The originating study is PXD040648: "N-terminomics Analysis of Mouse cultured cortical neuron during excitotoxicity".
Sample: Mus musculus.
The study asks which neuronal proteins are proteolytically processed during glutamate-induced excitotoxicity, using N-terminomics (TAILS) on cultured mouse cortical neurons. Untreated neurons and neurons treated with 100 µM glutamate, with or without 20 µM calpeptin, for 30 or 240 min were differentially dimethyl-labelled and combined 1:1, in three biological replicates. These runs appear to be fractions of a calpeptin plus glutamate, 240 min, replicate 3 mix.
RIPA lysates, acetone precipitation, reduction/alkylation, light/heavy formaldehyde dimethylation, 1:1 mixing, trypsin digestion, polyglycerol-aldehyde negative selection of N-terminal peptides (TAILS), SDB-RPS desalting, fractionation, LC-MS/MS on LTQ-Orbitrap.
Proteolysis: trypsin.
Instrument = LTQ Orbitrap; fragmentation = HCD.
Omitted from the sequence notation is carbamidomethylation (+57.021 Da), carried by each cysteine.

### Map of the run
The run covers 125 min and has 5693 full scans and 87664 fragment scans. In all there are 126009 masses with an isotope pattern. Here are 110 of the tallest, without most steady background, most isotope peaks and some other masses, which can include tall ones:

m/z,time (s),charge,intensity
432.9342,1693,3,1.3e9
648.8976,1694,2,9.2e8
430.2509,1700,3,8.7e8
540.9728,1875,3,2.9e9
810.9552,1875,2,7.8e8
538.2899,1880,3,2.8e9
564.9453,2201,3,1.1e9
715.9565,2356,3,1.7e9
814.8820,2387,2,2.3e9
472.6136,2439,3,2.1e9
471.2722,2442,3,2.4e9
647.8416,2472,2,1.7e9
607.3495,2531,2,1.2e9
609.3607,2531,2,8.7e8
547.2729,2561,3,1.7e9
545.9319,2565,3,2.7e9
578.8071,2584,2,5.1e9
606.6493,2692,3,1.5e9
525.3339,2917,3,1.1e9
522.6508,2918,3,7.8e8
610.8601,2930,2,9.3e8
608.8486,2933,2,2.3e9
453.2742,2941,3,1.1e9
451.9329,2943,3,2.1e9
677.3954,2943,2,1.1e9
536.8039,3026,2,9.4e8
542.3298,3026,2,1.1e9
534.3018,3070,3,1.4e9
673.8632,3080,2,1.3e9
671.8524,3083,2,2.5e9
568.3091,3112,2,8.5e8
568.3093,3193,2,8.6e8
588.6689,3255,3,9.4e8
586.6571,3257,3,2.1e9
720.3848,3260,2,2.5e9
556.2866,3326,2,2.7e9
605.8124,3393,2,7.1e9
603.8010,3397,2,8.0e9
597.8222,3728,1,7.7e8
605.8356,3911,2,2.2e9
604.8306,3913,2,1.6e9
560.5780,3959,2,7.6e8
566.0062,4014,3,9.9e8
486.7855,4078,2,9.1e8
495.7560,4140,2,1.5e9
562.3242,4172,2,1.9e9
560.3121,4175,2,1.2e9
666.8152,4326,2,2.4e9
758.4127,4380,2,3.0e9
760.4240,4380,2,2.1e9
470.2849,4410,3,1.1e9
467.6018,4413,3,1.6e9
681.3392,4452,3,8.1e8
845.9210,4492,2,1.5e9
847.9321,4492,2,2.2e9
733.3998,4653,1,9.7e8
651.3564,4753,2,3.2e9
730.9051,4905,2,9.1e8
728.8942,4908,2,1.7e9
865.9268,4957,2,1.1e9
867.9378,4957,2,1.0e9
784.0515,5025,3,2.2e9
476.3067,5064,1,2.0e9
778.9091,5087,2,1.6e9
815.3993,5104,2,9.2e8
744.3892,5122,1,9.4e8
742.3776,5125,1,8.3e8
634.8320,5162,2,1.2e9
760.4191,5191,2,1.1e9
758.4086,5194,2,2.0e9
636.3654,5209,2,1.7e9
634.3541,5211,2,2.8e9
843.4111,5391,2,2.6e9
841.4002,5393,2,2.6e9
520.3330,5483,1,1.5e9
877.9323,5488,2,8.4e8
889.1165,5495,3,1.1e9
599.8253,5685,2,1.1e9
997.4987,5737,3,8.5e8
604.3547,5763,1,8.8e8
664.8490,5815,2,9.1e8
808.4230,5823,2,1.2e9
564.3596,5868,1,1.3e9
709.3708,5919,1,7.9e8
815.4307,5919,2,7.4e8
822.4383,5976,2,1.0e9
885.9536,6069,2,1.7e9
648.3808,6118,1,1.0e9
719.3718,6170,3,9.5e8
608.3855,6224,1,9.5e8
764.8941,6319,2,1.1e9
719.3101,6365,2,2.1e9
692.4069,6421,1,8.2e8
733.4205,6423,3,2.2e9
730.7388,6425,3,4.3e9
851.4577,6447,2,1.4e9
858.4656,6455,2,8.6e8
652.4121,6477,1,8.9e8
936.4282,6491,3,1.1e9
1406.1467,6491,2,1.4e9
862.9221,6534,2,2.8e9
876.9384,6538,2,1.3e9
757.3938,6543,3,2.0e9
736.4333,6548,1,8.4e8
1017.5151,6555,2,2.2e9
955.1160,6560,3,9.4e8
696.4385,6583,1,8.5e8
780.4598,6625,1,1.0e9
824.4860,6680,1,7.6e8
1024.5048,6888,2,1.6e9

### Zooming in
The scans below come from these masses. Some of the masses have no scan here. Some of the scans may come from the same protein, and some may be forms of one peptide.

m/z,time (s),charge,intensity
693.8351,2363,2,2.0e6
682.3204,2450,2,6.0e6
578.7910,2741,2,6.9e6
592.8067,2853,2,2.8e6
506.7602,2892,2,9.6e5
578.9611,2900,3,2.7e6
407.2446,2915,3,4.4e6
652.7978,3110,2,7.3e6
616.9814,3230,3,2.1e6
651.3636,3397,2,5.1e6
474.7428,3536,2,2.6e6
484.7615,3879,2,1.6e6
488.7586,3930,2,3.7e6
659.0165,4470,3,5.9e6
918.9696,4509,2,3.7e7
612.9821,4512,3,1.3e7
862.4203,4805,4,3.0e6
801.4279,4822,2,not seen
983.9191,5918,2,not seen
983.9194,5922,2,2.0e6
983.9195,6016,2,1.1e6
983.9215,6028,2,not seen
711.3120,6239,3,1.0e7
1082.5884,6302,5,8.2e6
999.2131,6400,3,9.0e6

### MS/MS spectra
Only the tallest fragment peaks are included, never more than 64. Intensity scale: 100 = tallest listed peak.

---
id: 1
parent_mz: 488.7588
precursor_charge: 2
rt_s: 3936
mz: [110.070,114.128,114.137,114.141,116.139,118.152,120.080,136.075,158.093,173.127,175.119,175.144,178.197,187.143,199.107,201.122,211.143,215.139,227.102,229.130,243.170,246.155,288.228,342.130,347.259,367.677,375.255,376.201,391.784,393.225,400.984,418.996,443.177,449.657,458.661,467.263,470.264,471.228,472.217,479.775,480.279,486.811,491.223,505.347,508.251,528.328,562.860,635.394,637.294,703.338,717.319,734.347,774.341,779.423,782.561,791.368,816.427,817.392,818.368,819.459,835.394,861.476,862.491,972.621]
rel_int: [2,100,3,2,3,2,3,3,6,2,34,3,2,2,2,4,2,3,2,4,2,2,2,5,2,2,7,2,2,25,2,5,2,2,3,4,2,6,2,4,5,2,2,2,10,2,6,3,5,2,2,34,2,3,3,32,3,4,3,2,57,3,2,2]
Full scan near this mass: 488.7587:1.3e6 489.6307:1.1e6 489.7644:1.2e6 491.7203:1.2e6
Candidates, best first: {"[Dimethyl]-LTPEDFAR": "90%"}
Protein: Vacuolar protein sorting-associated protein VTA1 homolog (Vta1, Q9CR26)
Annotation:
m/z 175.119: y1+
m/z 246.155: y2+
m/z 393.225: y3+
m/z 508.251: y4+
m/z 637.294: y5+
m/z 734.347: y6+
m/z 367.677: y6++
m/z 835.394: y7+
m/z 243.170: b2+
m/z 158.093: y1-NH3+
m/z 229.130: y2-NH3+
m/z 376.201: y3-NH3+
m/z 491.223: y4-NH3+
m/z 717.319: y6-NH3+
m/z 817.392: y7-H2O+
m/z 818.368: y7-NH3+
m/z 114.128: a1+
m/z 199.107: internal-TP
m/z 227.102: internal-PE
m/z 342.130: internal-PED
m/z 443.177: internal-TPED
m/z 120.080: immonium F

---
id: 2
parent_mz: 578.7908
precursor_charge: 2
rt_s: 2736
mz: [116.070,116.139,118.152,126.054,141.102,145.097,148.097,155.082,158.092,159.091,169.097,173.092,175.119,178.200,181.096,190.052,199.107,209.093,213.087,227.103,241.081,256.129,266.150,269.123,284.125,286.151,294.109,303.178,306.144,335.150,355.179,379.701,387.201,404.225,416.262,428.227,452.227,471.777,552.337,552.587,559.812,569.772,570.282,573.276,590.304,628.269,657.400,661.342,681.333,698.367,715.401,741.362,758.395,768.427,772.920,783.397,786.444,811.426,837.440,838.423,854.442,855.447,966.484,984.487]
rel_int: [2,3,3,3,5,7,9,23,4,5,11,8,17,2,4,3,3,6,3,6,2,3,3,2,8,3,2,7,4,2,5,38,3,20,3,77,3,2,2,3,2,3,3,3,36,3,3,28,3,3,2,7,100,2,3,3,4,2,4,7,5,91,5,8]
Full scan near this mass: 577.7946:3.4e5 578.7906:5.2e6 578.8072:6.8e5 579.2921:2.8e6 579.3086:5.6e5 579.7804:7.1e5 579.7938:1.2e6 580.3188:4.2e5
Candidates, best first: {"ATEPPAWTGAR": "99%"}
Protein: Serine/threonine-protein phosphatase PGAM5, mitochondrial (Pgam5, Q8BX10)
Annotation:
m/z 175.119: y1+
m/z 303.178: y3+
m/z 404.225: y4+
m/z 590.304: y5+
m/z 661.342: y6+
m/z 758.395: y7+
m/z 379.701: y7++
m/z 855.447: y8+
m/z 428.227: y8++
m/z 984.487: y9+
m/z 173.092: b2+
m/z 158.092: y1-NH3+
m/z 286.151: y3-NH3+
m/z 387.201: y4-NH3+
m/z 573.276: y5-NH3+
m/z 741.362: y7-NH3+
m/z 837.440: y8-H2O+
m/z 838.423: y8-NH3+
m/z 966.484: y9-H2O+
m/z 155.082: b2-H2O+
m/z 284.125: b3-H2O+
m/z 145.097: a2+
m/z 570.282: p-NH3++
m/z 141.102: internal-PA-CO
m/z 169.097: internal-PA
m/z 199.107: internal-EP-CO
m/z 209.093: internal-EP-H2O
m/z 227.103: internal-EP
m/z 266.150: internal-PPA
m/z 355.179: internal-PAW
m/z 452.227: internal-PPAW
m/z 159.091: immonium W

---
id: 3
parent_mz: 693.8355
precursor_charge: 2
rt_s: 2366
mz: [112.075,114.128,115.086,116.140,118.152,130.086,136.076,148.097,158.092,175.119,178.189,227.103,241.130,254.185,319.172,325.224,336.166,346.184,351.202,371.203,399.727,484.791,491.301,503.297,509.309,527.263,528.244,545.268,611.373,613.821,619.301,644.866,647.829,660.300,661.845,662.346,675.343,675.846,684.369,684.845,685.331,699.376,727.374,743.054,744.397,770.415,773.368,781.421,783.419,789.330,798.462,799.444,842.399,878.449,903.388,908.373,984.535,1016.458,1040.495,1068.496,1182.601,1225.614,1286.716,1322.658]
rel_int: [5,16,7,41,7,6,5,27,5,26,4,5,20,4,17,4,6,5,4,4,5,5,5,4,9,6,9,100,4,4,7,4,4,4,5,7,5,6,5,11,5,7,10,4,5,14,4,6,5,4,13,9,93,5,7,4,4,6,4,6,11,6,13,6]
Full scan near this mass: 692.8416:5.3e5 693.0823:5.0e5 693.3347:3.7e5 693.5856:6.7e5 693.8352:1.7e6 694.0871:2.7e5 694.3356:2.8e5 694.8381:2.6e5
Candidates, best first: {"[Acetyl]-ATRLNEDPEGSR": "99%"}
Protein: ADP-ribose glycohydrolase OARD1 (Oard1, Q8R5F3)
Annotation:
m/z 175.119: y1+
m/z 319.172: y3+
m/z 545.268: y5+
m/z 660.300: y6+
m/z 789.330: y7+
m/z 903.388: y8+
m/z 1016.458: y9+
m/z 371.203: b3+
m/z 727.374: b6+
m/z 842.399: b7+
m/z 1068.496: b9+
m/z 158.092: y1-NH3+
m/z 527.263: y5-H2O+
m/z 528.244: y5-NH3+
m/z 699.376: a6+
m/z 1040.495: a9+
m/z 227.103: internal-PE

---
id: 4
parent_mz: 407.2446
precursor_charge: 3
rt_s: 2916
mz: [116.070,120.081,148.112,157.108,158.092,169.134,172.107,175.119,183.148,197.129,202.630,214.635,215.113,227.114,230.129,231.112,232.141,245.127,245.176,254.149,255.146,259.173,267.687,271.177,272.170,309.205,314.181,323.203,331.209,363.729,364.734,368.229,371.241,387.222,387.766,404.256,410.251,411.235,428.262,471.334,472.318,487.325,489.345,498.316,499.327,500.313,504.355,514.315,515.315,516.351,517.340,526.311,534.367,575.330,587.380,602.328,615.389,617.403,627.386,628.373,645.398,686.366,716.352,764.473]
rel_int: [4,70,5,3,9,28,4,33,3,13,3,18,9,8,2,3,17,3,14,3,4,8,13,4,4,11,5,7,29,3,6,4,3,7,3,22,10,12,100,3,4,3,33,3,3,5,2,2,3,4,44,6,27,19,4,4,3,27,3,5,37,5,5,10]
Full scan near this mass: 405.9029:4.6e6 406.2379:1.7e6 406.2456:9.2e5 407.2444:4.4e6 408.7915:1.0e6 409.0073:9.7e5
Candidates, best first: not identified

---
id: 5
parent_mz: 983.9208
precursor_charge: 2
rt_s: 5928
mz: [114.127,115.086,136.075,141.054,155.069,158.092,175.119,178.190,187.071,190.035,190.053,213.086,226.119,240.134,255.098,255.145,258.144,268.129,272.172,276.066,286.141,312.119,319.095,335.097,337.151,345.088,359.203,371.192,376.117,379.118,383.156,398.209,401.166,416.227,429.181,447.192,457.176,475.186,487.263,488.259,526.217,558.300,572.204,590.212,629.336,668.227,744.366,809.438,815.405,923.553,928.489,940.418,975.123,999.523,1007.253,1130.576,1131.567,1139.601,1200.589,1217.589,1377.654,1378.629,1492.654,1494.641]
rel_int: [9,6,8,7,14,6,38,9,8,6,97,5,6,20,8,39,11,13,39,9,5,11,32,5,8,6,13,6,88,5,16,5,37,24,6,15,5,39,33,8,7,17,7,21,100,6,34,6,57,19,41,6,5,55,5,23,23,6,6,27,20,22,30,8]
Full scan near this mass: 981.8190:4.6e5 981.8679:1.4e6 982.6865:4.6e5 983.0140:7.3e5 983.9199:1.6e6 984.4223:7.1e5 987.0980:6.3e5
Candidates, best first: {"[Acetyl]-M[Oxidation]EGVDCSMALADAAAGSPR": "99%"}
Protein: Tubulin-specific chaperone C (Tbcc, Q8VCN9)
Annotation:
m/z 175.119: y1+
m/z 272.172: y2+
m/z 359.203: y3+
m/z 416.227: y4+
m/z 487.263: y5+
m/z 558.300: y6+
m/z 629.336: y7+
m/z 744.366: y8+
m/z 815.405: y9+
m/z 928.489: y10+
m/z 999.523: y11+
m/z 1217.589: y13+
m/z 1492.654: y15+
m/z 190.053: b1+
m/z 319.095: b2+
m/z 376.117: b3+
m/z 475.186: b4+
m/z 590.212: b5+
m/z 158.092: y1-NH3+
m/z 255.145: y2-NH3+
m/z 255.098: b2-CH4SO+
m/z 312.119: b3-CH4SO+
m/z 457.176: b4-H2O+
m/z 526.217: b5-CH4SO+
m/z 572.204: b5-H2O+
m/z 447.192: a4+
m/z 187.071: internal-EG
m/z 268.129: internal-EGV-H2O
m/z 276.066: internal-DC
m/z 286.141: internal-EGV
m/z 371.192: internal-ALAD
m/z 401.166: internal-EGVD

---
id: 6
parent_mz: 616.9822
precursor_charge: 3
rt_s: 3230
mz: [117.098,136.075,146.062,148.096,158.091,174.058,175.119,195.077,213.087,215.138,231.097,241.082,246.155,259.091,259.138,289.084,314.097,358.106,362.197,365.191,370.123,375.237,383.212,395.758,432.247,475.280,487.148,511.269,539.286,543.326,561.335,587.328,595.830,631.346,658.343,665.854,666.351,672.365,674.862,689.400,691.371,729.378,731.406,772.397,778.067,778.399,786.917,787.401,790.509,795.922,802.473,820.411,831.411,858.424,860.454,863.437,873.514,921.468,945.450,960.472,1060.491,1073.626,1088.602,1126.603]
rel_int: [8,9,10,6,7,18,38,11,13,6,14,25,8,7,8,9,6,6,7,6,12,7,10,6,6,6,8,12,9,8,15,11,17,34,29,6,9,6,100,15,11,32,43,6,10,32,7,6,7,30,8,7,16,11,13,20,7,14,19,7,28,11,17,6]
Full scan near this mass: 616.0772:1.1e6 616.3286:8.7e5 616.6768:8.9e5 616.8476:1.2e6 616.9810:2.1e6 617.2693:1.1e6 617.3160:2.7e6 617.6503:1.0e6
Candidates, best first: {"EEELSAIRTENSTLTR": "99%"}
Protein: Kinectin (Ktn1, Q61595)
Annotation:
m/z 175.119: y1+
m/z 691.371: y6+
m/z 820.411: y7+
m/z 921.468: y8+
m/z 539.286: y9++
m/z 595.830: y10++
m/z 631.346: y11++
m/z 674.862: y12++
m/z 731.406: y13++
m/z 795.922: y14++
m/z 860.454: y15++
m/z 259.091: b2+
m/z 787.401: b14++
m/z 158.091: y1-NH3+
m/z 259.138: y2-NH3+
m/z 665.854: y12-H2O++
m/z 666.351: y12-NH3++
m/z 786.917: y14-H2O++
m/z 241.082: b2-H2O+
m/z 370.123: b3-H2O+
m/z 778.399: b14-H2O++
m/z 231.097: a2+
m/z 215.138: internal-TL

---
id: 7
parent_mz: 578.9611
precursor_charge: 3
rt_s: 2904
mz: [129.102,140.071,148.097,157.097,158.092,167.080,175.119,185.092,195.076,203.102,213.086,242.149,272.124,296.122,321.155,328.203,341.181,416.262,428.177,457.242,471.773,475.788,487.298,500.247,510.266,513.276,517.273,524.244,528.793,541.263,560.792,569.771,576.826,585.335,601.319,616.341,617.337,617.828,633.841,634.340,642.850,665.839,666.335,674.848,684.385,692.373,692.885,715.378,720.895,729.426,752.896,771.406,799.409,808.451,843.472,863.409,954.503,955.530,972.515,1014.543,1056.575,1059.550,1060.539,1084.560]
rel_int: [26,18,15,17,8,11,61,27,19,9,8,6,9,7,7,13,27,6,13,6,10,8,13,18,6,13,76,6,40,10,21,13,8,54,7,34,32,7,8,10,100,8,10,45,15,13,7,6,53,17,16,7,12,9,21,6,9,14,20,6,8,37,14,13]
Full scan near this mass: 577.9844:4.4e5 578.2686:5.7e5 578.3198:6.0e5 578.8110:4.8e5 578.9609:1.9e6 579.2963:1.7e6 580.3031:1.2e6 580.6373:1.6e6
Candidates, best first: {"ETGVDLTK[Dimethyl]DNM[Oxidation]ALQR": "90%"}
Protein: Stress-70 protein, mitochondrial (Hspa9, P38647)
Annotation:
m/z 175.119: y1+
m/z 416.262: y3+
m/z 487.298: y4+
m/z 634.340: y5+
m/z 863.409: y7+
m/z 510.266: y8++
m/z 560.792: y9++
m/z 617.337: y10++
m/z 674.848: y11++
m/z 752.896: y13++
m/z 158.092: y1-NH3+
m/z 799.409: y7-CH4SO+
m/z 955.530: y8-CH4SO+
m/z 1056.575: y9-CH4SO+
m/z 528.793: y9-CH4SO++
m/z 585.335: y10-CH4SO++
m/z 642.850: y11-CH4SO++
m/z 665.839: y11-H2O++
m/z 666.335: y11-NH3++
m/z 715.378: y12-H2O++
m/z 720.895: y13-CH4SO++
m/z 213.086: b2-H2O+
m/z 203.102: a2+
m/z 272.124: internal-GVD

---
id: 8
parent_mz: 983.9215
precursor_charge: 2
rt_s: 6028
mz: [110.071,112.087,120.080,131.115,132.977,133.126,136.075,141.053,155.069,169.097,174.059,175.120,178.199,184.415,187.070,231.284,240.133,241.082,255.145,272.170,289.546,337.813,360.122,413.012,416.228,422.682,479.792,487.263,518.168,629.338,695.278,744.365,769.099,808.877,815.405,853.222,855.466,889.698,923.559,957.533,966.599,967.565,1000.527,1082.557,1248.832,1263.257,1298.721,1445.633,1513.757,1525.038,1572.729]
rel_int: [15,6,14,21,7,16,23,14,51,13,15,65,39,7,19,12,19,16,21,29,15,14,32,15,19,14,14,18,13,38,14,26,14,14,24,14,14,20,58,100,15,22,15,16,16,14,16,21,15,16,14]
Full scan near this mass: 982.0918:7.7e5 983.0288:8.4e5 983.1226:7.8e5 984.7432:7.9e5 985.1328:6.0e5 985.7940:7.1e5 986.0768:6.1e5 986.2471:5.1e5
The same precursor as scan 5, but 2 min later. A modification may sit on another residue here, which would move the fragments between the two sites. Recurring here: scan 5's y1+, y2+, y4+, y5+, y7+, y8+ and y9+.
Candidates, best first: {"[Acetyl]-MEGVDCSM[Oxidation]ALADAAAGSPR": "99%"}
Protein: Tubulin-specific chaperone C (Tbcc, Q8VCN9)
Annotation:
m/z 175.120: y1+
m/z 272.170: y2+
m/z 416.228: y4+
m/z 487.263: y5+
m/z 629.338: y7+
m/z 744.365: y8+
m/z 815.405: y9+
m/z 174.059: b1+
m/z 360.122: b3+
m/z 255.145: y2-NH3+
m/z 1082.557: y12-CH4SO+
m/z 112.087: immonium R-NH3

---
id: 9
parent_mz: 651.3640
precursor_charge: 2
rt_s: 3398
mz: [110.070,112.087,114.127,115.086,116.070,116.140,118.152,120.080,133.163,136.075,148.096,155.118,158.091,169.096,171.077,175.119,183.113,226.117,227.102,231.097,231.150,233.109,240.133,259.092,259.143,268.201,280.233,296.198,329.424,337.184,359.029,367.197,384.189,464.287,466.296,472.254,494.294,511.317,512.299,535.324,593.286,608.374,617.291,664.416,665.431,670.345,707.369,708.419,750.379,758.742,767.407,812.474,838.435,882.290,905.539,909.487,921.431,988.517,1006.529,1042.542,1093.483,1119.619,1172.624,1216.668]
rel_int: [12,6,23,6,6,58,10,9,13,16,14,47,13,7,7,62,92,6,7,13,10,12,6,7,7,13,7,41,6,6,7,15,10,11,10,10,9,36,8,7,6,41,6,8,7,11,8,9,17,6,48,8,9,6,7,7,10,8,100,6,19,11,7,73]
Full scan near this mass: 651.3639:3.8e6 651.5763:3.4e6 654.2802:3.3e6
Candidates, best first: {"[Dimethyl]-GPLPAAPPTAPER": "90%"}
Protein: Reticulon-4 (Rtn4, Q99P72)
Annotation:
m/z 175.119: y1+
m/z 472.254: y4+
m/z 670.345: y6+
m/z 767.407: y7+
m/z 838.435: y8+
m/z 909.487: y9+
m/z 1006.529: y10+
m/z 1119.619: y11+
m/z 1216.668: y12+
m/z 183.113: b2+
m/z 296.198: b3+
m/z 464.287: b5+
m/z 535.324: b6+
m/z 158.091: y1-NH3+
m/z 384.189: y3-NH3+
m/z 750.379: y7-NH3+
m/z 988.517: y10-H2O+
m/z 812.474: b9-H2O+
m/z 155.118: a2+
m/z 268.201: a3+
m/z 169.096: internal-PA
m/z 227.102: internal-PE
m/z 240.133: internal-PAA
m/z 367.197: internal-APPT
m/z 112.087: immonium R-NH3

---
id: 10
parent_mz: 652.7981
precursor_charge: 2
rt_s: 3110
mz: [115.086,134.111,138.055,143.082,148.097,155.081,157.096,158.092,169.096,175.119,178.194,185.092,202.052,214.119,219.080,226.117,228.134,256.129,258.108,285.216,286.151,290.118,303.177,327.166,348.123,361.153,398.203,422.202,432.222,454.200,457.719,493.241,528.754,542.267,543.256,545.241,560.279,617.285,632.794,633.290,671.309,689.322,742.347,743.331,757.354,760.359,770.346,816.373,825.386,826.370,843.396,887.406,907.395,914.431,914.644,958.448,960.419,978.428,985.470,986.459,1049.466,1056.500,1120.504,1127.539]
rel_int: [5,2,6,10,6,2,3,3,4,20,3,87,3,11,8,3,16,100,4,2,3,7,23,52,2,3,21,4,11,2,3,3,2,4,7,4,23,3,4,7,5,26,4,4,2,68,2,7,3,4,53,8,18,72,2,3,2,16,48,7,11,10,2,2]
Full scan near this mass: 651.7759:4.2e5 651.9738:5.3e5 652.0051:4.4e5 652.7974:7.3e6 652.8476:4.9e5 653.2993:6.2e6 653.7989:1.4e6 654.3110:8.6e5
Candidates, best first: {"[Acetyl]-AAAAAM[Oxidation]AEQEGAR": "99%"}
Protein: Golgi to ER traffic protein 4 homolog (Get4, Q9D1H7)
Annotation:
m/z 175.119: y1+
m/z 303.177: y3+
m/z 432.222: y4+
m/z 560.279: y5+
m/z 689.322: y6+
m/z 760.359: y7+
m/z 907.395: y8+
m/z 454.200: y8++
m/z 978.428: y9+
m/z 1049.466: y10+
m/z 1120.504: y11+
m/z 185.092: b2+
m/z 256.129: b3+
m/z 327.166: b4+
m/z 398.203: b5+
m/z 545.241: b6+
m/z 158.092: y1-NH3+
m/z 286.151: y3-NH3+
m/z 542.267: y5-H2O+
m/z 543.256: y5-NH3+
m/z 671.309: y6-H2O+
m/z 742.347: y7-H2O+
m/z 743.331: y7-NH3+
m/z 843.396: y8-CH4SO+
m/z 422.202: y8-CH4SO++
m/z 914.431: y9-CH4SO+
m/z 960.419: y9-H2O+
m/z 985.470: y10-CH4SO+
m/z 1056.500: y11-CH4SO+
m/z 1127.539: y12-CH4SO+
m/z 157.096: a2+
m/z 228.134: a3+
m/z 115.086: internal-AA-CO
m/z 143.082: internal-AA
m/z 214.119: internal-AAA
m/z 219.080: internal-AM[Oxidation]
m/z 258.108: internal-EQ
m/z 290.118: internal-AAM[Oxidation]
m/z 348.123: internal-M[Oxidation]AE
m/z 361.153: internal-AAAM[Oxidation]

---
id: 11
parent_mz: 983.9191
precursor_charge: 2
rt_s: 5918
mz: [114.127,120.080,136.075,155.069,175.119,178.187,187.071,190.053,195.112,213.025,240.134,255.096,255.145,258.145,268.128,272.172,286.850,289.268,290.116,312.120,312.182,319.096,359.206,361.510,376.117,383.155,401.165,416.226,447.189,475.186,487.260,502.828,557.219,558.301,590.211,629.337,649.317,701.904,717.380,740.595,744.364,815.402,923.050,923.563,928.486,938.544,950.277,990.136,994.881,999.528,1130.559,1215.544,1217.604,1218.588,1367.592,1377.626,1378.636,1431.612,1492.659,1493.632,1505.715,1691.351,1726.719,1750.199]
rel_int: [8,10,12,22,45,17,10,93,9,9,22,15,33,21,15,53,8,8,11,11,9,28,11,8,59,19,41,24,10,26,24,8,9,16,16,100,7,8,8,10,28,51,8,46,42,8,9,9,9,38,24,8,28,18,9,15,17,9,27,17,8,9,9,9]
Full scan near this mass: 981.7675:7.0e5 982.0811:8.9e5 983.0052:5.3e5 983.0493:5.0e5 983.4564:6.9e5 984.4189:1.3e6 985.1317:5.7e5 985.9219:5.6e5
The same precursor as scan 5 and at about the same time. Recurring here: that scan's y6+, y7+, y8+, y9+, y10+, y11+, y13+ and y15+.
Candidates, best first: {"[Acetyl]-M[Oxidation]EGVDCSMALADAAAGSPR": "99%"}
Protein: Tubulin-specific chaperone C (Tbcc, Q8VCN9)
Annotation:
m/z 175.119: y1+
m/z 272.172: y2+
m/z 359.206: y3+
m/z 416.226: y4+
m/z 487.260: y5+
m/z 558.301: y6+
m/z 629.337: y7+
m/z 744.364: y8+
m/z 815.402: y9+
m/z 928.486: y10+
m/z 999.528: y11+
m/z 1130.559: y12+
m/z 1217.604: y13+
m/z 1377.626: y14+
m/z 1492.659: y15+
m/z 190.053: b1+
m/z 319.096: b2+
m/z 376.117: b3+
m/z 475.186: b4+
m/z 590.211: b5+
m/z 255.145: y2-NH3+
m/z 255.096: b2-CH4SO+
m/z 312.120: b3-CH4SO+
m/z 447.189: a4+
m/z 187.071: internal-EG
m/z 290.116: internal-SMA
m/z 401.165: internal-EGVD
m/z 1378.636: y14+ iso1

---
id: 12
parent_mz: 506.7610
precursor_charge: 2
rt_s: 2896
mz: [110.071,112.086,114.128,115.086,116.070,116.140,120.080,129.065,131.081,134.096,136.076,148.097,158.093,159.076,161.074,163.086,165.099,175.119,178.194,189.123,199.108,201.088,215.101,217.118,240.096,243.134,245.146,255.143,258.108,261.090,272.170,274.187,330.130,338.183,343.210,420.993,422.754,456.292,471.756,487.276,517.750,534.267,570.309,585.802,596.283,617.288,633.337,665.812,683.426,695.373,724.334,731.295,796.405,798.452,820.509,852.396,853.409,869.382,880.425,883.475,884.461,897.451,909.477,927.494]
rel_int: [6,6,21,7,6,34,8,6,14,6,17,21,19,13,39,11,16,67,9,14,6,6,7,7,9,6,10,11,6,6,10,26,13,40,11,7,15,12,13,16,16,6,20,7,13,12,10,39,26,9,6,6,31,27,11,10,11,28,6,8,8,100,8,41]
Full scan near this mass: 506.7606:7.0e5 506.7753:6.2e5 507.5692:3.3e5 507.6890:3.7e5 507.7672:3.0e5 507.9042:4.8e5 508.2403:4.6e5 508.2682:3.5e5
Candidates, best first: {"[Dimethyl]-STYVMEVR": "90%"}
Protein: Kinectin (Ktn1, Q61595)
Annotation:
m/z 175.119: y1+
m/z 274.187: y2+
m/z 534.267: y4+
m/z 633.337: y5+
m/z 796.405: y6+
m/z 897.451: y7+
m/z 116.070: b1+
m/z 217.118: b2+
m/z 158.093: y1-NH3+
m/z 880.425: y7-NH3+
m/z 199.108: b2-H2O+
m/z 189.123: a2+
m/z 112.086: immonium R-NH3
m/z 136.076: immonium Y

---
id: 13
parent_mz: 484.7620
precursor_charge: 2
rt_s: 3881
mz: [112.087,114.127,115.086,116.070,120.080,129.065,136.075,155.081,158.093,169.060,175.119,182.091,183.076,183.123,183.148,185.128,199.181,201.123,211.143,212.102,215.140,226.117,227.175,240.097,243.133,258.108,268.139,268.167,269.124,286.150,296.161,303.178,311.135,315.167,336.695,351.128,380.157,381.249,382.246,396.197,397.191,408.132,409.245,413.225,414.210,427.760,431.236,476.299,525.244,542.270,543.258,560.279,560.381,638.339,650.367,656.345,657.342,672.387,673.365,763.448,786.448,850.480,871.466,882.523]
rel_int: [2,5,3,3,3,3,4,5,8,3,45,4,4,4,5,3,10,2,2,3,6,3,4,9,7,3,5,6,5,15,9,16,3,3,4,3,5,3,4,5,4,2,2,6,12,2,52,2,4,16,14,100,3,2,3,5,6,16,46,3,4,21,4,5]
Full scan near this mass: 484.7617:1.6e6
Candidates, best first: {"[Gln->pyro-Glu]-QALLEQQR": "99%"}
Protein: Intersectin-1 (Itsn1, Q9Z0R4)
Annotation:
m/z 175.119: y1+
m/z 303.178: y2+
m/z 431.236: y3+
m/z 560.279: y4+
m/z 673.365: y5+
m/z 786.448: y6+
m/z 183.076: b2+
m/z 296.161: b3+
m/z 409.245: b4+
m/z 158.093: y1-NH3+
m/z 286.150: y2-NH3+
m/z 413.225: y3-H2O+
m/z 414.210: y3-NH3+
m/z 542.270: y4-H2O+
m/z 543.258: y4-NH3+
m/z 155.081: a2+
m/z 268.167: a3+
m/z 381.249: a4+
m/z 185.128: internal-AL
m/z 199.181: internal-LL-CO
m/z 215.140: internal-LE-CO
m/z 227.175: internal-LL
m/z 240.097: internal-EQ-H2O
m/z 243.133: internal-LE
m/z 258.108: internal-EQ
m/z 112.087: immonium R-NH3

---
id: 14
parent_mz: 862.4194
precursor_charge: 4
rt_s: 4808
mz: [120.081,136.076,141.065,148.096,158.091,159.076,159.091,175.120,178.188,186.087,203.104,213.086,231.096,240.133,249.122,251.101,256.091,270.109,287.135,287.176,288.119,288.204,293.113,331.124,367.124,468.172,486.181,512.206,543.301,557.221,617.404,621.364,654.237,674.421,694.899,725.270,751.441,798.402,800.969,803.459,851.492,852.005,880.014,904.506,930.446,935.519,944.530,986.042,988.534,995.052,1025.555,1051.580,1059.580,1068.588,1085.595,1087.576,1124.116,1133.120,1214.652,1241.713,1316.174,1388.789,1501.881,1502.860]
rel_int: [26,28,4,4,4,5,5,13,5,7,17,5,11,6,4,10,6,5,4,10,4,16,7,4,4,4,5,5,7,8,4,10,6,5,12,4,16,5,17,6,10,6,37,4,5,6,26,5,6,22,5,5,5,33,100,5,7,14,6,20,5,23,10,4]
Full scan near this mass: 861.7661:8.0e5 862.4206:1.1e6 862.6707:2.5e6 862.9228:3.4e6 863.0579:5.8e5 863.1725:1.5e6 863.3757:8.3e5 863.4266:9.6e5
Candidates, best first: {"TEDGTANAGSDYEFTEGTVIFK[Dimethyl]PGETQK[Dimethyl]EIR": "90%"}
Protein: Sodium/calcium exchanger 1 (Q9ET74)
Annotation:
m/z 175.120: y1+
m/z 288.204: y2+
m/z 988.534: y8+
m/z 1085.595: y9+
m/z 543.301: y9++
m/z 1241.713: y10+
m/z 621.364: y10++
m/z 1388.789: y11+
m/z 694.899: y11++
m/z 1501.881: y12+
m/z 751.441: y12++
m/z 800.969: y13++
m/z 851.492: y14++
m/z 880.014: y15++
m/z 944.530: y16++
m/z 995.052: y17++
m/z 1068.588: y18++
m/z 1133.120: y19++
m/z 1214.652: y20++
m/z 231.096: b2+
m/z 158.091: y1-NH3+
m/z 935.519: y16-H2O++
m/z 986.042: y17-H2O++
m/z 1059.580: y18-H2O++
m/z 1124.116: y19-H2O++
m/z 213.086: b2-H2O+
m/z 486.181: b5-H2O+
m/z 557.221: b6-H2O+
m/z 203.104: a2+
m/z 141.065: internal-GT-H2O
m/z 159.076: internal-GT
m/z 186.087: internal-AN
m/z 249.122: internal-FT
m/z 270.109: internal-TEG-H2O
m/z 287.135: internal-TAN
m/z 288.119: internal-TEG
m/z 293.113: internal-YE
m/z 331.124: internal-AGSD
m/z 120.081: immonium F
m/z 136.076: immonium Y

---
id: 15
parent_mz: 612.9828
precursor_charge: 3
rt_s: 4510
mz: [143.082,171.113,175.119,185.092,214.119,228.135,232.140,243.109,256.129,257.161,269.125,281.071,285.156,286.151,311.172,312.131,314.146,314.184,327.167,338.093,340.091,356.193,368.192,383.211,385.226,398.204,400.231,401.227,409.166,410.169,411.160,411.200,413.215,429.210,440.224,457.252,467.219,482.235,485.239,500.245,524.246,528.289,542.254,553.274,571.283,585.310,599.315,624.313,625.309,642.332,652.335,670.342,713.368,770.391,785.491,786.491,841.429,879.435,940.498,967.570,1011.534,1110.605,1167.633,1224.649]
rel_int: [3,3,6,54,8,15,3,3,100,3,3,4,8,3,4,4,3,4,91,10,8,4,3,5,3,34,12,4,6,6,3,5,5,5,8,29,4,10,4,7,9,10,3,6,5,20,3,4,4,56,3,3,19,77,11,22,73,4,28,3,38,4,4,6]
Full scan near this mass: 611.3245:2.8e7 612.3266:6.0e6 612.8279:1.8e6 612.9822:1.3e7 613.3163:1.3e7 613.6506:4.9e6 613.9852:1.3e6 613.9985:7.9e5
Candidates, best first: {"[Acetyl]-AAAAASGAGGVAVAGAGGAGPAGR": "99%"}
Protein: Serine/threonine-protein kinase SIK3 (Sik3, Q6P4S6)
Annotation:
m/z 175.119: y1+
m/z 232.140: y2+
m/z 400.231: y4+
m/z 457.252: y5+
m/z 528.289: y6+
m/z 585.310: y7+
m/z 642.332: y8+
m/z 713.368: y9+
m/z 770.391: y10+
m/z 841.429: y11+
m/z 940.498: y12+
m/z 1011.534: y13+
m/z 1110.605: y14+
m/z 1167.633: y15+
m/z 1224.649: y16+
m/z 185.092: b2+
m/z 256.129: b3+
m/z 327.167: b4+
m/z 398.204: b5+
m/z 485.239: b6+
m/z 542.254: b7+
m/z 286.151: y3-NH3+
m/z 440.224: y5-NH3+
m/z 625.309: y8-NH3+
m/z 524.246: b7-H2O+
m/z 879.435: b12-H2O+
m/z 228.135: a3+
m/z 143.082: internal-AA
m/z 171.113: internal-VA
m/z 214.119: internal-AAA
m/z 243.109: internal-GAGG
m/z 285.156: internal-AAAA

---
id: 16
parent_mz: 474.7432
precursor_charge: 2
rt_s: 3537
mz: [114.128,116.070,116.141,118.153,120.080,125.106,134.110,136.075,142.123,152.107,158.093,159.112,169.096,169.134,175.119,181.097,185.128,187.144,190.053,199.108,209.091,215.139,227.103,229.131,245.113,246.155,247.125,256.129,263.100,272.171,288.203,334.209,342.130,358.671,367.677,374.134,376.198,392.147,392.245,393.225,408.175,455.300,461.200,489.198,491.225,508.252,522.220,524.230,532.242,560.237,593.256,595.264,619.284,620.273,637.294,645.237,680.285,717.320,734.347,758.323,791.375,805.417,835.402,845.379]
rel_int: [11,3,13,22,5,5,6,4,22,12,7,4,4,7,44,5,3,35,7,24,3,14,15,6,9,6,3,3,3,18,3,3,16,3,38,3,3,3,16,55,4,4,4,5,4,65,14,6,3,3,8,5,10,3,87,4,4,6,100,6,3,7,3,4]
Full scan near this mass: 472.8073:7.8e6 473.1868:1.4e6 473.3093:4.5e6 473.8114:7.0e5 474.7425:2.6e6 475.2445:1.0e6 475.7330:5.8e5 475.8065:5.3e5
Relative to scan 1, this peptide measures about 28.03 Da lighter. Recurring here: that scan's y1+, y2+, y3+, y4+, y5+, y6+, y6++ and y7+. Moved by the same mass: scan 1's b2+ to 215.139.
Candidates, best first: {"LTPEDFAR": "99%"}
Protein: Vacuolar protein sorting-associated protein VTA1 homolog (Vta1, Q9CR26)
Annotation:
m/z 175.119: y1+
m/z 246.155: y2+
m/z 393.225: y3+
m/z 508.252: y4+
m/z 637.294: y5+
m/z 734.347: y6+
m/z 367.677: y6++
m/z 835.402: y7+
m/z 215.139: b2+
m/z 158.093: y1-NH3+
m/z 229.131: y2-NH3+
m/z 376.198: y3-NH3+
m/z 491.225: y4-NH3+
m/z 619.284: y5-H2O+
m/z 620.273: y5-NH3+
m/z 717.320: y6-NH3+
m/z 358.671: y6-H2O++
m/z 187.144: a2+
m/z 181.097: internal-TP-H2O
m/z 199.108: internal-TP
m/z 209.091: internal-PE-H2O
m/z 227.103: internal-PE
m/z 342.130: internal-PED
m/z 374.134: internal-EDF-H2O
m/z 392.147: internal-EDF
m/z 489.198: internal-PEDF
m/z 560.237: internal-PEDFA
m/z 120.080: immonium F

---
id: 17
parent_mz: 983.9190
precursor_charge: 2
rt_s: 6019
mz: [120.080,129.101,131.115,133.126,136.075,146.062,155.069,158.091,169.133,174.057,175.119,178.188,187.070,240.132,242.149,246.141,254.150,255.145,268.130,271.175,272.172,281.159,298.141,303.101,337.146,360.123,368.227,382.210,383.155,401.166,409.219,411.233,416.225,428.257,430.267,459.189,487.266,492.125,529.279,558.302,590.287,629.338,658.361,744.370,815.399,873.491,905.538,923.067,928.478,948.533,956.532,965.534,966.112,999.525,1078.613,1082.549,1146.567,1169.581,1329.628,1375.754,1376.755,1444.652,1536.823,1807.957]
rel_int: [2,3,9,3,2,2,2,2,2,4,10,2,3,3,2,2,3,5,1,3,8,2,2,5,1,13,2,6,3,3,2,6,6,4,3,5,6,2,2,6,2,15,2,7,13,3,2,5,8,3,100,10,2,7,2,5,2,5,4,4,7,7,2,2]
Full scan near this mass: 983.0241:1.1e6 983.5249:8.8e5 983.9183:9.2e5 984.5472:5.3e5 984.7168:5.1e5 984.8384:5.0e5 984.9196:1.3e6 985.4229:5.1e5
Same precursor as scan 11, but 2 min later. A modification may sit on another residue here, which would move the fragments between the two sites. The peaks in common include that scan's y4+, y5+, y6+, y7+, y8+, y9+, y10+ and y11+.
Candidates, best first: {"[Acetyl]-MEGVDCSM[Oxidation]ALADAAAGSPR": "99%"}
Protein: Tubulin-specific chaperone C (Tbcc, Q8VCN9)
Annotation:
m/z 175.119: y1+
m/z 272.172: y2+
m/z 416.225: y4+
m/z 487.266: y5+
m/z 558.302: y6+
m/z 629.338: y7+
m/z 744.370: y8+
m/z 815.399: y9+
m/z 928.478: y10+
m/z 999.525: y11+
m/z 1146.567: y12+
m/z 174.057: b1+
m/z 303.101: b2+
m/z 360.123: b3+
m/z 459.189: b4+
m/z 158.091: y1-NH3+
m/z 255.145: y2-NH3+
m/z 1329.628: y14-CH4SO+
m/z 1444.652: y15-CH4SO+
m/z 146.062: a1+
m/z 401.166: internal-EGVD

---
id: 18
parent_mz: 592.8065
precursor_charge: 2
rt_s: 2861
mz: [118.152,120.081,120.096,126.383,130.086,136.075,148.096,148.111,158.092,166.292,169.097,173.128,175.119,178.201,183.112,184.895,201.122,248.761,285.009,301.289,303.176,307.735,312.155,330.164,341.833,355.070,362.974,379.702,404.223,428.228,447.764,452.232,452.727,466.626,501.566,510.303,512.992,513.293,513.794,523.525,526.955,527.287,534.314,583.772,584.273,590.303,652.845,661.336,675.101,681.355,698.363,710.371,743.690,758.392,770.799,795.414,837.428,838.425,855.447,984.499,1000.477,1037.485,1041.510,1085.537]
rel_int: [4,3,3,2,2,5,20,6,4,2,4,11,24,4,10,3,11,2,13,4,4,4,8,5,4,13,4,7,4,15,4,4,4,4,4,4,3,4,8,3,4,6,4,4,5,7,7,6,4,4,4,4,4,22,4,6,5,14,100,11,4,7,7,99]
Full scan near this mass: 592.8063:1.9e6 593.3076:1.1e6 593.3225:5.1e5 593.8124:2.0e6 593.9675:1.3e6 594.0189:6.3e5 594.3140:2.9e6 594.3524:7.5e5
Against scan 2, the neutral mass is about 28.03 Da heavier. The peaks in common include scan 2's y4+, y5+, y6+, y7+, y7++, y8+, y8++ and y9+. Moved by the same mass: that scan's b2+ to 201.122.
Candidates, best first: {"[Dimethyl]-ATEPPAWTGAR": "90%"}
Protein: Serine/threonine-protein phosphatase PGAM5, mitochondrial (Pgam5, Q8BX10)
Annotation:
m/z 175.119: y1+
m/z 303.176: y3+
m/z 404.223: y4+
m/z 590.303: y5+
m/z 661.336: y6+
m/z 758.392: y7+
m/z 379.702: y7++
m/z 855.447: y8+
m/z 428.228: y8++
m/z 984.499: y9+
m/z 1085.537: y10+
m/z 201.122: b2+
m/z 330.164: b3+
m/z 158.092: y1-NH3+
m/z 837.428: y8-H2O+
m/z 838.425: y8-NH3+
m/z 183.112: b2-H2O+
m/z 312.155: b3-H2O+
m/z 173.128: a2+
m/z 169.097: internal-PA

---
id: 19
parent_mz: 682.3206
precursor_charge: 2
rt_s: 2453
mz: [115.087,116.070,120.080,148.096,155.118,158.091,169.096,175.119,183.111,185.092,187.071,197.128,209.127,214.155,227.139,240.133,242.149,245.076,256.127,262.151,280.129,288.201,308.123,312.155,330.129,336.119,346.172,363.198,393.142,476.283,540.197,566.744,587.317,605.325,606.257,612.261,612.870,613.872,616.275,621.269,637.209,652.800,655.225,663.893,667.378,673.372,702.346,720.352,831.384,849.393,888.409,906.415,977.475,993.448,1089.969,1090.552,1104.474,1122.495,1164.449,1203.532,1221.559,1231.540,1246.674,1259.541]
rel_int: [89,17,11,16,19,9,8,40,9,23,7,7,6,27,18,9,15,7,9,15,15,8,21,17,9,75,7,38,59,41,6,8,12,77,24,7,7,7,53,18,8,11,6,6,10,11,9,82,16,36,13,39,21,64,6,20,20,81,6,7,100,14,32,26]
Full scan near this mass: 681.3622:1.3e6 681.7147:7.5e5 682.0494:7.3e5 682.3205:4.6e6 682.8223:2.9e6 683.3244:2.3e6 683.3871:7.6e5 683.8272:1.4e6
Candidates, best first: {"[Dimethyl]-NVESGEDELTSR": "90%"}
Protein: Serine/threonine-protein phosphatase PGAM5, mitochondrial (Pgam5, Q8BX10)
Annotation:
m/z 175.119: y1+
m/z 262.151: y2+
m/z 363.198: y3+
m/z 476.283: y4+
m/z 605.325: y5+
m/z 720.352: y6+
m/z 849.393: y7+
m/z 906.415: y8+
m/z 993.448: y9+
m/z 1122.495: y10+
m/z 1221.559: y11+
m/z 242.149: b2+
m/z 158.091: y1-NH3+
m/z 346.172: y3-NH3+
m/z 587.317: y5-H2O+
m/z 702.346: y6-H2O+
m/z 831.384: y7-H2O+
m/z 888.409: y8-H2O+
m/z 1104.474: y10-H2O+
m/z 115.087: a1+
m/z 214.155: a2+
m/z 187.071: internal-GE
m/z 245.076: internal-ED

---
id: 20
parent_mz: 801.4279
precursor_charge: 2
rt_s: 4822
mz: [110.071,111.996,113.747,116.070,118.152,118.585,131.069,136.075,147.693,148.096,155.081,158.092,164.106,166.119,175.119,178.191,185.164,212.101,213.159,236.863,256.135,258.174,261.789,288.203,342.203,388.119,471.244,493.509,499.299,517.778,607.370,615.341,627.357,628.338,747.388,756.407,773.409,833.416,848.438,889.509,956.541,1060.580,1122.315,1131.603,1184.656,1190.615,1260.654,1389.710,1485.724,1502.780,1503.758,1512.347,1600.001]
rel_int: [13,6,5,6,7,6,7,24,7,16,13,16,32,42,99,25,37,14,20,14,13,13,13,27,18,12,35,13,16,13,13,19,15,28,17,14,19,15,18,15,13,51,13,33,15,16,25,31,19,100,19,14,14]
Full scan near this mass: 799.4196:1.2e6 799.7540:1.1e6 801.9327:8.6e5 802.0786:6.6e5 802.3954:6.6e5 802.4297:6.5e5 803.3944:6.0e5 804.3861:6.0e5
Candidates, best first: {"[Dimethyl]-ALEEAGNSGILSLSGR": "40%", "another sequence or form": "60%"}
Protein: Leucine-rich repeat and calponin homology domain-containing protein 2 (Lrch2, Q3UMG5), if the peptide is right
Annotation:
m/z 175.119: y1+
m/z 889.509: y9+
m/z 1060.580: y11+
m/z 1131.603: y12+
m/z 1260.654: y13+
m/z 1389.710: y14+
m/z 1502.780: y15+
m/z 213.159: b2+
m/z 342.203: b3+
m/z 471.244: b4+
m/z 158.092: y1-NH3+
m/z 615.341: y6-NH3+
m/z 185.164: a2+

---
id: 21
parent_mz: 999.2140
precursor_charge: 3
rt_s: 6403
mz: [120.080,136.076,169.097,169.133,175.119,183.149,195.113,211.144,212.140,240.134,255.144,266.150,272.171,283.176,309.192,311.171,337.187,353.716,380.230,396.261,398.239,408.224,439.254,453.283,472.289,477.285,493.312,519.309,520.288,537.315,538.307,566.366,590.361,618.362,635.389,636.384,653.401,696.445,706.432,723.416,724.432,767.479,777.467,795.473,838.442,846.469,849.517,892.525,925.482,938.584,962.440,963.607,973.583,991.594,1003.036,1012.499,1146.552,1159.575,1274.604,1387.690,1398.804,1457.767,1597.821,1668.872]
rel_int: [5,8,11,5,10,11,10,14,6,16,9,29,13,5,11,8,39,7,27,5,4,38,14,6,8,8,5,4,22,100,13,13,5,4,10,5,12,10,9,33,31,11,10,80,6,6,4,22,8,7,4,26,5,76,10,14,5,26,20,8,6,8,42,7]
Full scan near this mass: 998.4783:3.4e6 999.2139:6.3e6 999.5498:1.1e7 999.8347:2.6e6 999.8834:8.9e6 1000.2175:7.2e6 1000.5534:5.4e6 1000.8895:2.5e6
Candidates, best first: {"K[Dimethyl]PAAGLSAAPVPPAAAPLLDFSSDSVPPAPR": "75%", "[Dimethyl]-KPAAGLSAAPVPPAAAPLLDFSSDSVPPAPR": "10%", "another sequence or form": "15%"}
These differ only in where the modification sits.
Protein: Reticulon-4 (Rtn4, Q99P72)
Annotation, assuming the first:
m/z 175.119: y1+
m/z 272.171: y2+
m/z 537.315: y5+
m/z 636.384: y6+
m/z 723.416: y7+
m/z 838.442: y8+
m/z 925.482: y9+
m/z 1012.499: y10+
m/z 1159.575: y11+
m/z 1274.604: y12+
m/z 1387.690: y13+
m/z 1597.821: y15+
m/z 1668.872: y16+
m/z 396.261: b4+
m/z 453.283: b5+
m/z 566.366: b6+
m/z 653.401: b7+
m/z 724.432: b8+
m/z 795.473: b9+
m/z 398.239: b9++
m/z 892.525: b10+
m/z 991.594: b11+
m/z 1398.804: b16+
m/z 255.144: y2-NH3+
m/z 520.288: y5-NH3+
m/z 635.389: b7-H2O+
m/z 706.432: b8-H2O+
m/z 353.716: b8-H2O++
m/z 777.467: b9-H2O+
m/z 973.583: b11-H2O+
m/z 696.445: a8+
m/z 767.479: a9+
m/z 169.097: internal-PA
m/z 183.149: internal-PL-CO
m/z 195.113: internal-PP
m/z 211.144: internal-PL
m/z 240.134: internal-PAA
m/z 266.150: internal-PPA
m/z 311.171: internal-PAAA
m/z 337.187: internal-PPAA
m/z 408.224: internal-PPAAA
m/z 439.254: internal-PLLD
m/z 120.080: immonium F

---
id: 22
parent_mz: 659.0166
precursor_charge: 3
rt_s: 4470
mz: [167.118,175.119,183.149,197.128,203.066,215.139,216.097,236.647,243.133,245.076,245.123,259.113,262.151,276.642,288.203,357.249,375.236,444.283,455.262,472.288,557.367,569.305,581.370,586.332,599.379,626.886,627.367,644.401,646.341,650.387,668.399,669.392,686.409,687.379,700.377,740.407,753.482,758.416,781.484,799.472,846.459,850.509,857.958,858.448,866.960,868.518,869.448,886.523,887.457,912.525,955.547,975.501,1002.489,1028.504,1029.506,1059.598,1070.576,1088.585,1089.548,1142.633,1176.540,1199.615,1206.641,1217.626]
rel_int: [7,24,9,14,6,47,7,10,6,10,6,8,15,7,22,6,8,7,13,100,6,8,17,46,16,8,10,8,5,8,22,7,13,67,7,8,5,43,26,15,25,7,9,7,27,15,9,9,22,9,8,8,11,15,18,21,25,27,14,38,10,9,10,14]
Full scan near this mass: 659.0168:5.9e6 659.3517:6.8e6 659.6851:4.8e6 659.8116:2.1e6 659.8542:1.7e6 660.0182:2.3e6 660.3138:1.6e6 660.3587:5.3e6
Candidates, best first: {"EISLK[Dimethyl]SLSSDEATNPISR": "85%", "another sequence or form": "15%"}
Protein: FMR1-interacting protein NUFIP2 (Nufip2, Q5F2E7)
Annotation:
m/z 175.119: y1+
m/z 262.151: y2+
m/z 375.236: y3+
m/z 472.288: y4+
m/z 236.647: y4++
m/z 586.332: y5+
m/z 687.379: y6+
m/z 758.416: y7+
m/z 887.457: y8+
m/z 1002.489: y9+
m/z 1176.540: y11+
m/z 866.960: y16++
m/z 243.133: b2+
m/z 599.379: b5+
m/z 686.409: b6+
m/z 886.523: b8+
m/z 1088.585: b10+
m/z 1217.626: b11+
m/z 245.123: y2-NH3+
m/z 455.262: y4-NH3+
m/z 569.305: y5-NH3+
m/z 740.407: y7-H2O+
m/z 869.448: y8-H2O+
m/z 857.958: y16-H2O++
m/z 858.448: y16-NH3++
m/z 581.370: b5-H2O+
m/z 668.399: b6-H2O+
m/z 781.484: b7-H2O+
m/z 868.518: b8-H2O+
m/z 955.547: b9-H2O+
m/z 1070.576: b10-H2O+
m/z 1199.615: b11-H2O+
m/z 215.139: a2+
m/z 203.066: internal-SD
m/z 216.097: internal-TN
m/z 245.076: internal-DE
m/z 357.249: internal-SLK[Dimethyl]
m/z 444.283: internal-SLK[Dimethyl]S

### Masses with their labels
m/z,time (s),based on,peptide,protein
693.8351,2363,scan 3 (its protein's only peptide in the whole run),[Acetyl]-ATRLNEDPEGSR,Oard1 (rests on one peptide)
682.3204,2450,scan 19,[Dimethyl]-NVESGEDELTSR,Pgam5
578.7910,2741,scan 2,ATEPPAWTGAR,Pgam5
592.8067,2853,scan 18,[Dimethyl]-ATEPPAWTGAR,Pgam5
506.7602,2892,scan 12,[Dimethyl]-STYVMEVR,Ktn1
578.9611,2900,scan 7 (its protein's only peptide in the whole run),ETGVDLTK[Dimethyl]DNM[Oxidation]ALQR,Hspa9 (rests on one peptide)
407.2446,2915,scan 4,not assigned,-
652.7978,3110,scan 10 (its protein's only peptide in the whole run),[Acetyl]-AAAAAM[Oxidation]AEQEGAR,Get4 (rests on one peptide)
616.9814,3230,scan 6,EEELSAIRTENSTLTR,Ktn1
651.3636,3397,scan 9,[Dimethyl]-GPLPAAPPTAPER,Rtn4
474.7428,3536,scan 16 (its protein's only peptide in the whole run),LTPEDFAR,Vta1 (rests on one peptide)
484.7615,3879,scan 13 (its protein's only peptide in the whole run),[Gln->pyro-Glu]-QALLEQQR,Itsn1 (rests on one peptide)
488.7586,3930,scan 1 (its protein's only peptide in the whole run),[Dimethyl]-LTPEDFAR,Vta1 (rests on one peptide)
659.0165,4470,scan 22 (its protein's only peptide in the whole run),EISLK[Dimethyl]SLSSDEATNPISR,Nufip2 (rests on one peptide)
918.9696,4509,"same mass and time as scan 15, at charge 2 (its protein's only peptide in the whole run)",[Acetyl]-AAAAASGAGGVAVAGAGGAGPAGR,Sik3 (rests on one peptide)
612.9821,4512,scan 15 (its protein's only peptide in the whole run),[Acetyl]-AAAAASGAGGVAVAGAGGAGPAGR,Sik3 (rests on one peptide)
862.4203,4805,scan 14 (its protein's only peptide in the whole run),TEDGTANAGSDYEFTEGTVIFK[Dimethyl]PGETQK[Dimethyl]EIR,Sodium/calcium exchanger 1 (Q9ET74) (rests on one peptide)
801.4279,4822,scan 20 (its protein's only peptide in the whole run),[Dimethyl]-ALEEAGNSGILSLSGR (only a guess),"Lrch2, if the peptide is right (rests on one peptide)"
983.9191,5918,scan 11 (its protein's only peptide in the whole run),[Acetyl]-M[Oxidation]EGVDCSMALADAAAGSPR,Tbcc (rests on one peptide)
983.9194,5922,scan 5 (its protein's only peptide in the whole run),[Acetyl]-M[Oxidation]EGVDCSMALADAAAGSPR,Tbcc (rests on one peptide)
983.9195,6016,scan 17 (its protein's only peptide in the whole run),[Acetyl]-MEGVDCSM[Oxidation]ALADAAAGSPR,Tbcc (rests on one peptide)
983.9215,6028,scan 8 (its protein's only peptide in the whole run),[Acetyl]-MEGVDCSM[Oxidation]ALADAAAGSPR,Tbcc (rests on one peptide)
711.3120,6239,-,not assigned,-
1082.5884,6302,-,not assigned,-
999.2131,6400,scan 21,K[Dimethyl]PAAGLSAAPVPPAAAPLLDFSSDSVPPAPR (site uncertain),Rtn4

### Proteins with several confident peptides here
- Scans 2, 18 and 19: 2 peptides of Serine/threonine-protein phosphatase PGAM5, mitochondrial (Pgam5, Q8BX10). These scans cover residues 41-51 and 76-87 of its 288 residues.
- Scans 6 and 12: 2 peptides of Kinectin (Ktn1, Q61595). These scans cover residues 765-780 and 1197-1204 of its 1327 residues.
- Scans 9 and 21: 2 peptides of Reticulon-4 (Rtn4, Q99P72). These scans cover residues 59-102 of its 1162 residues.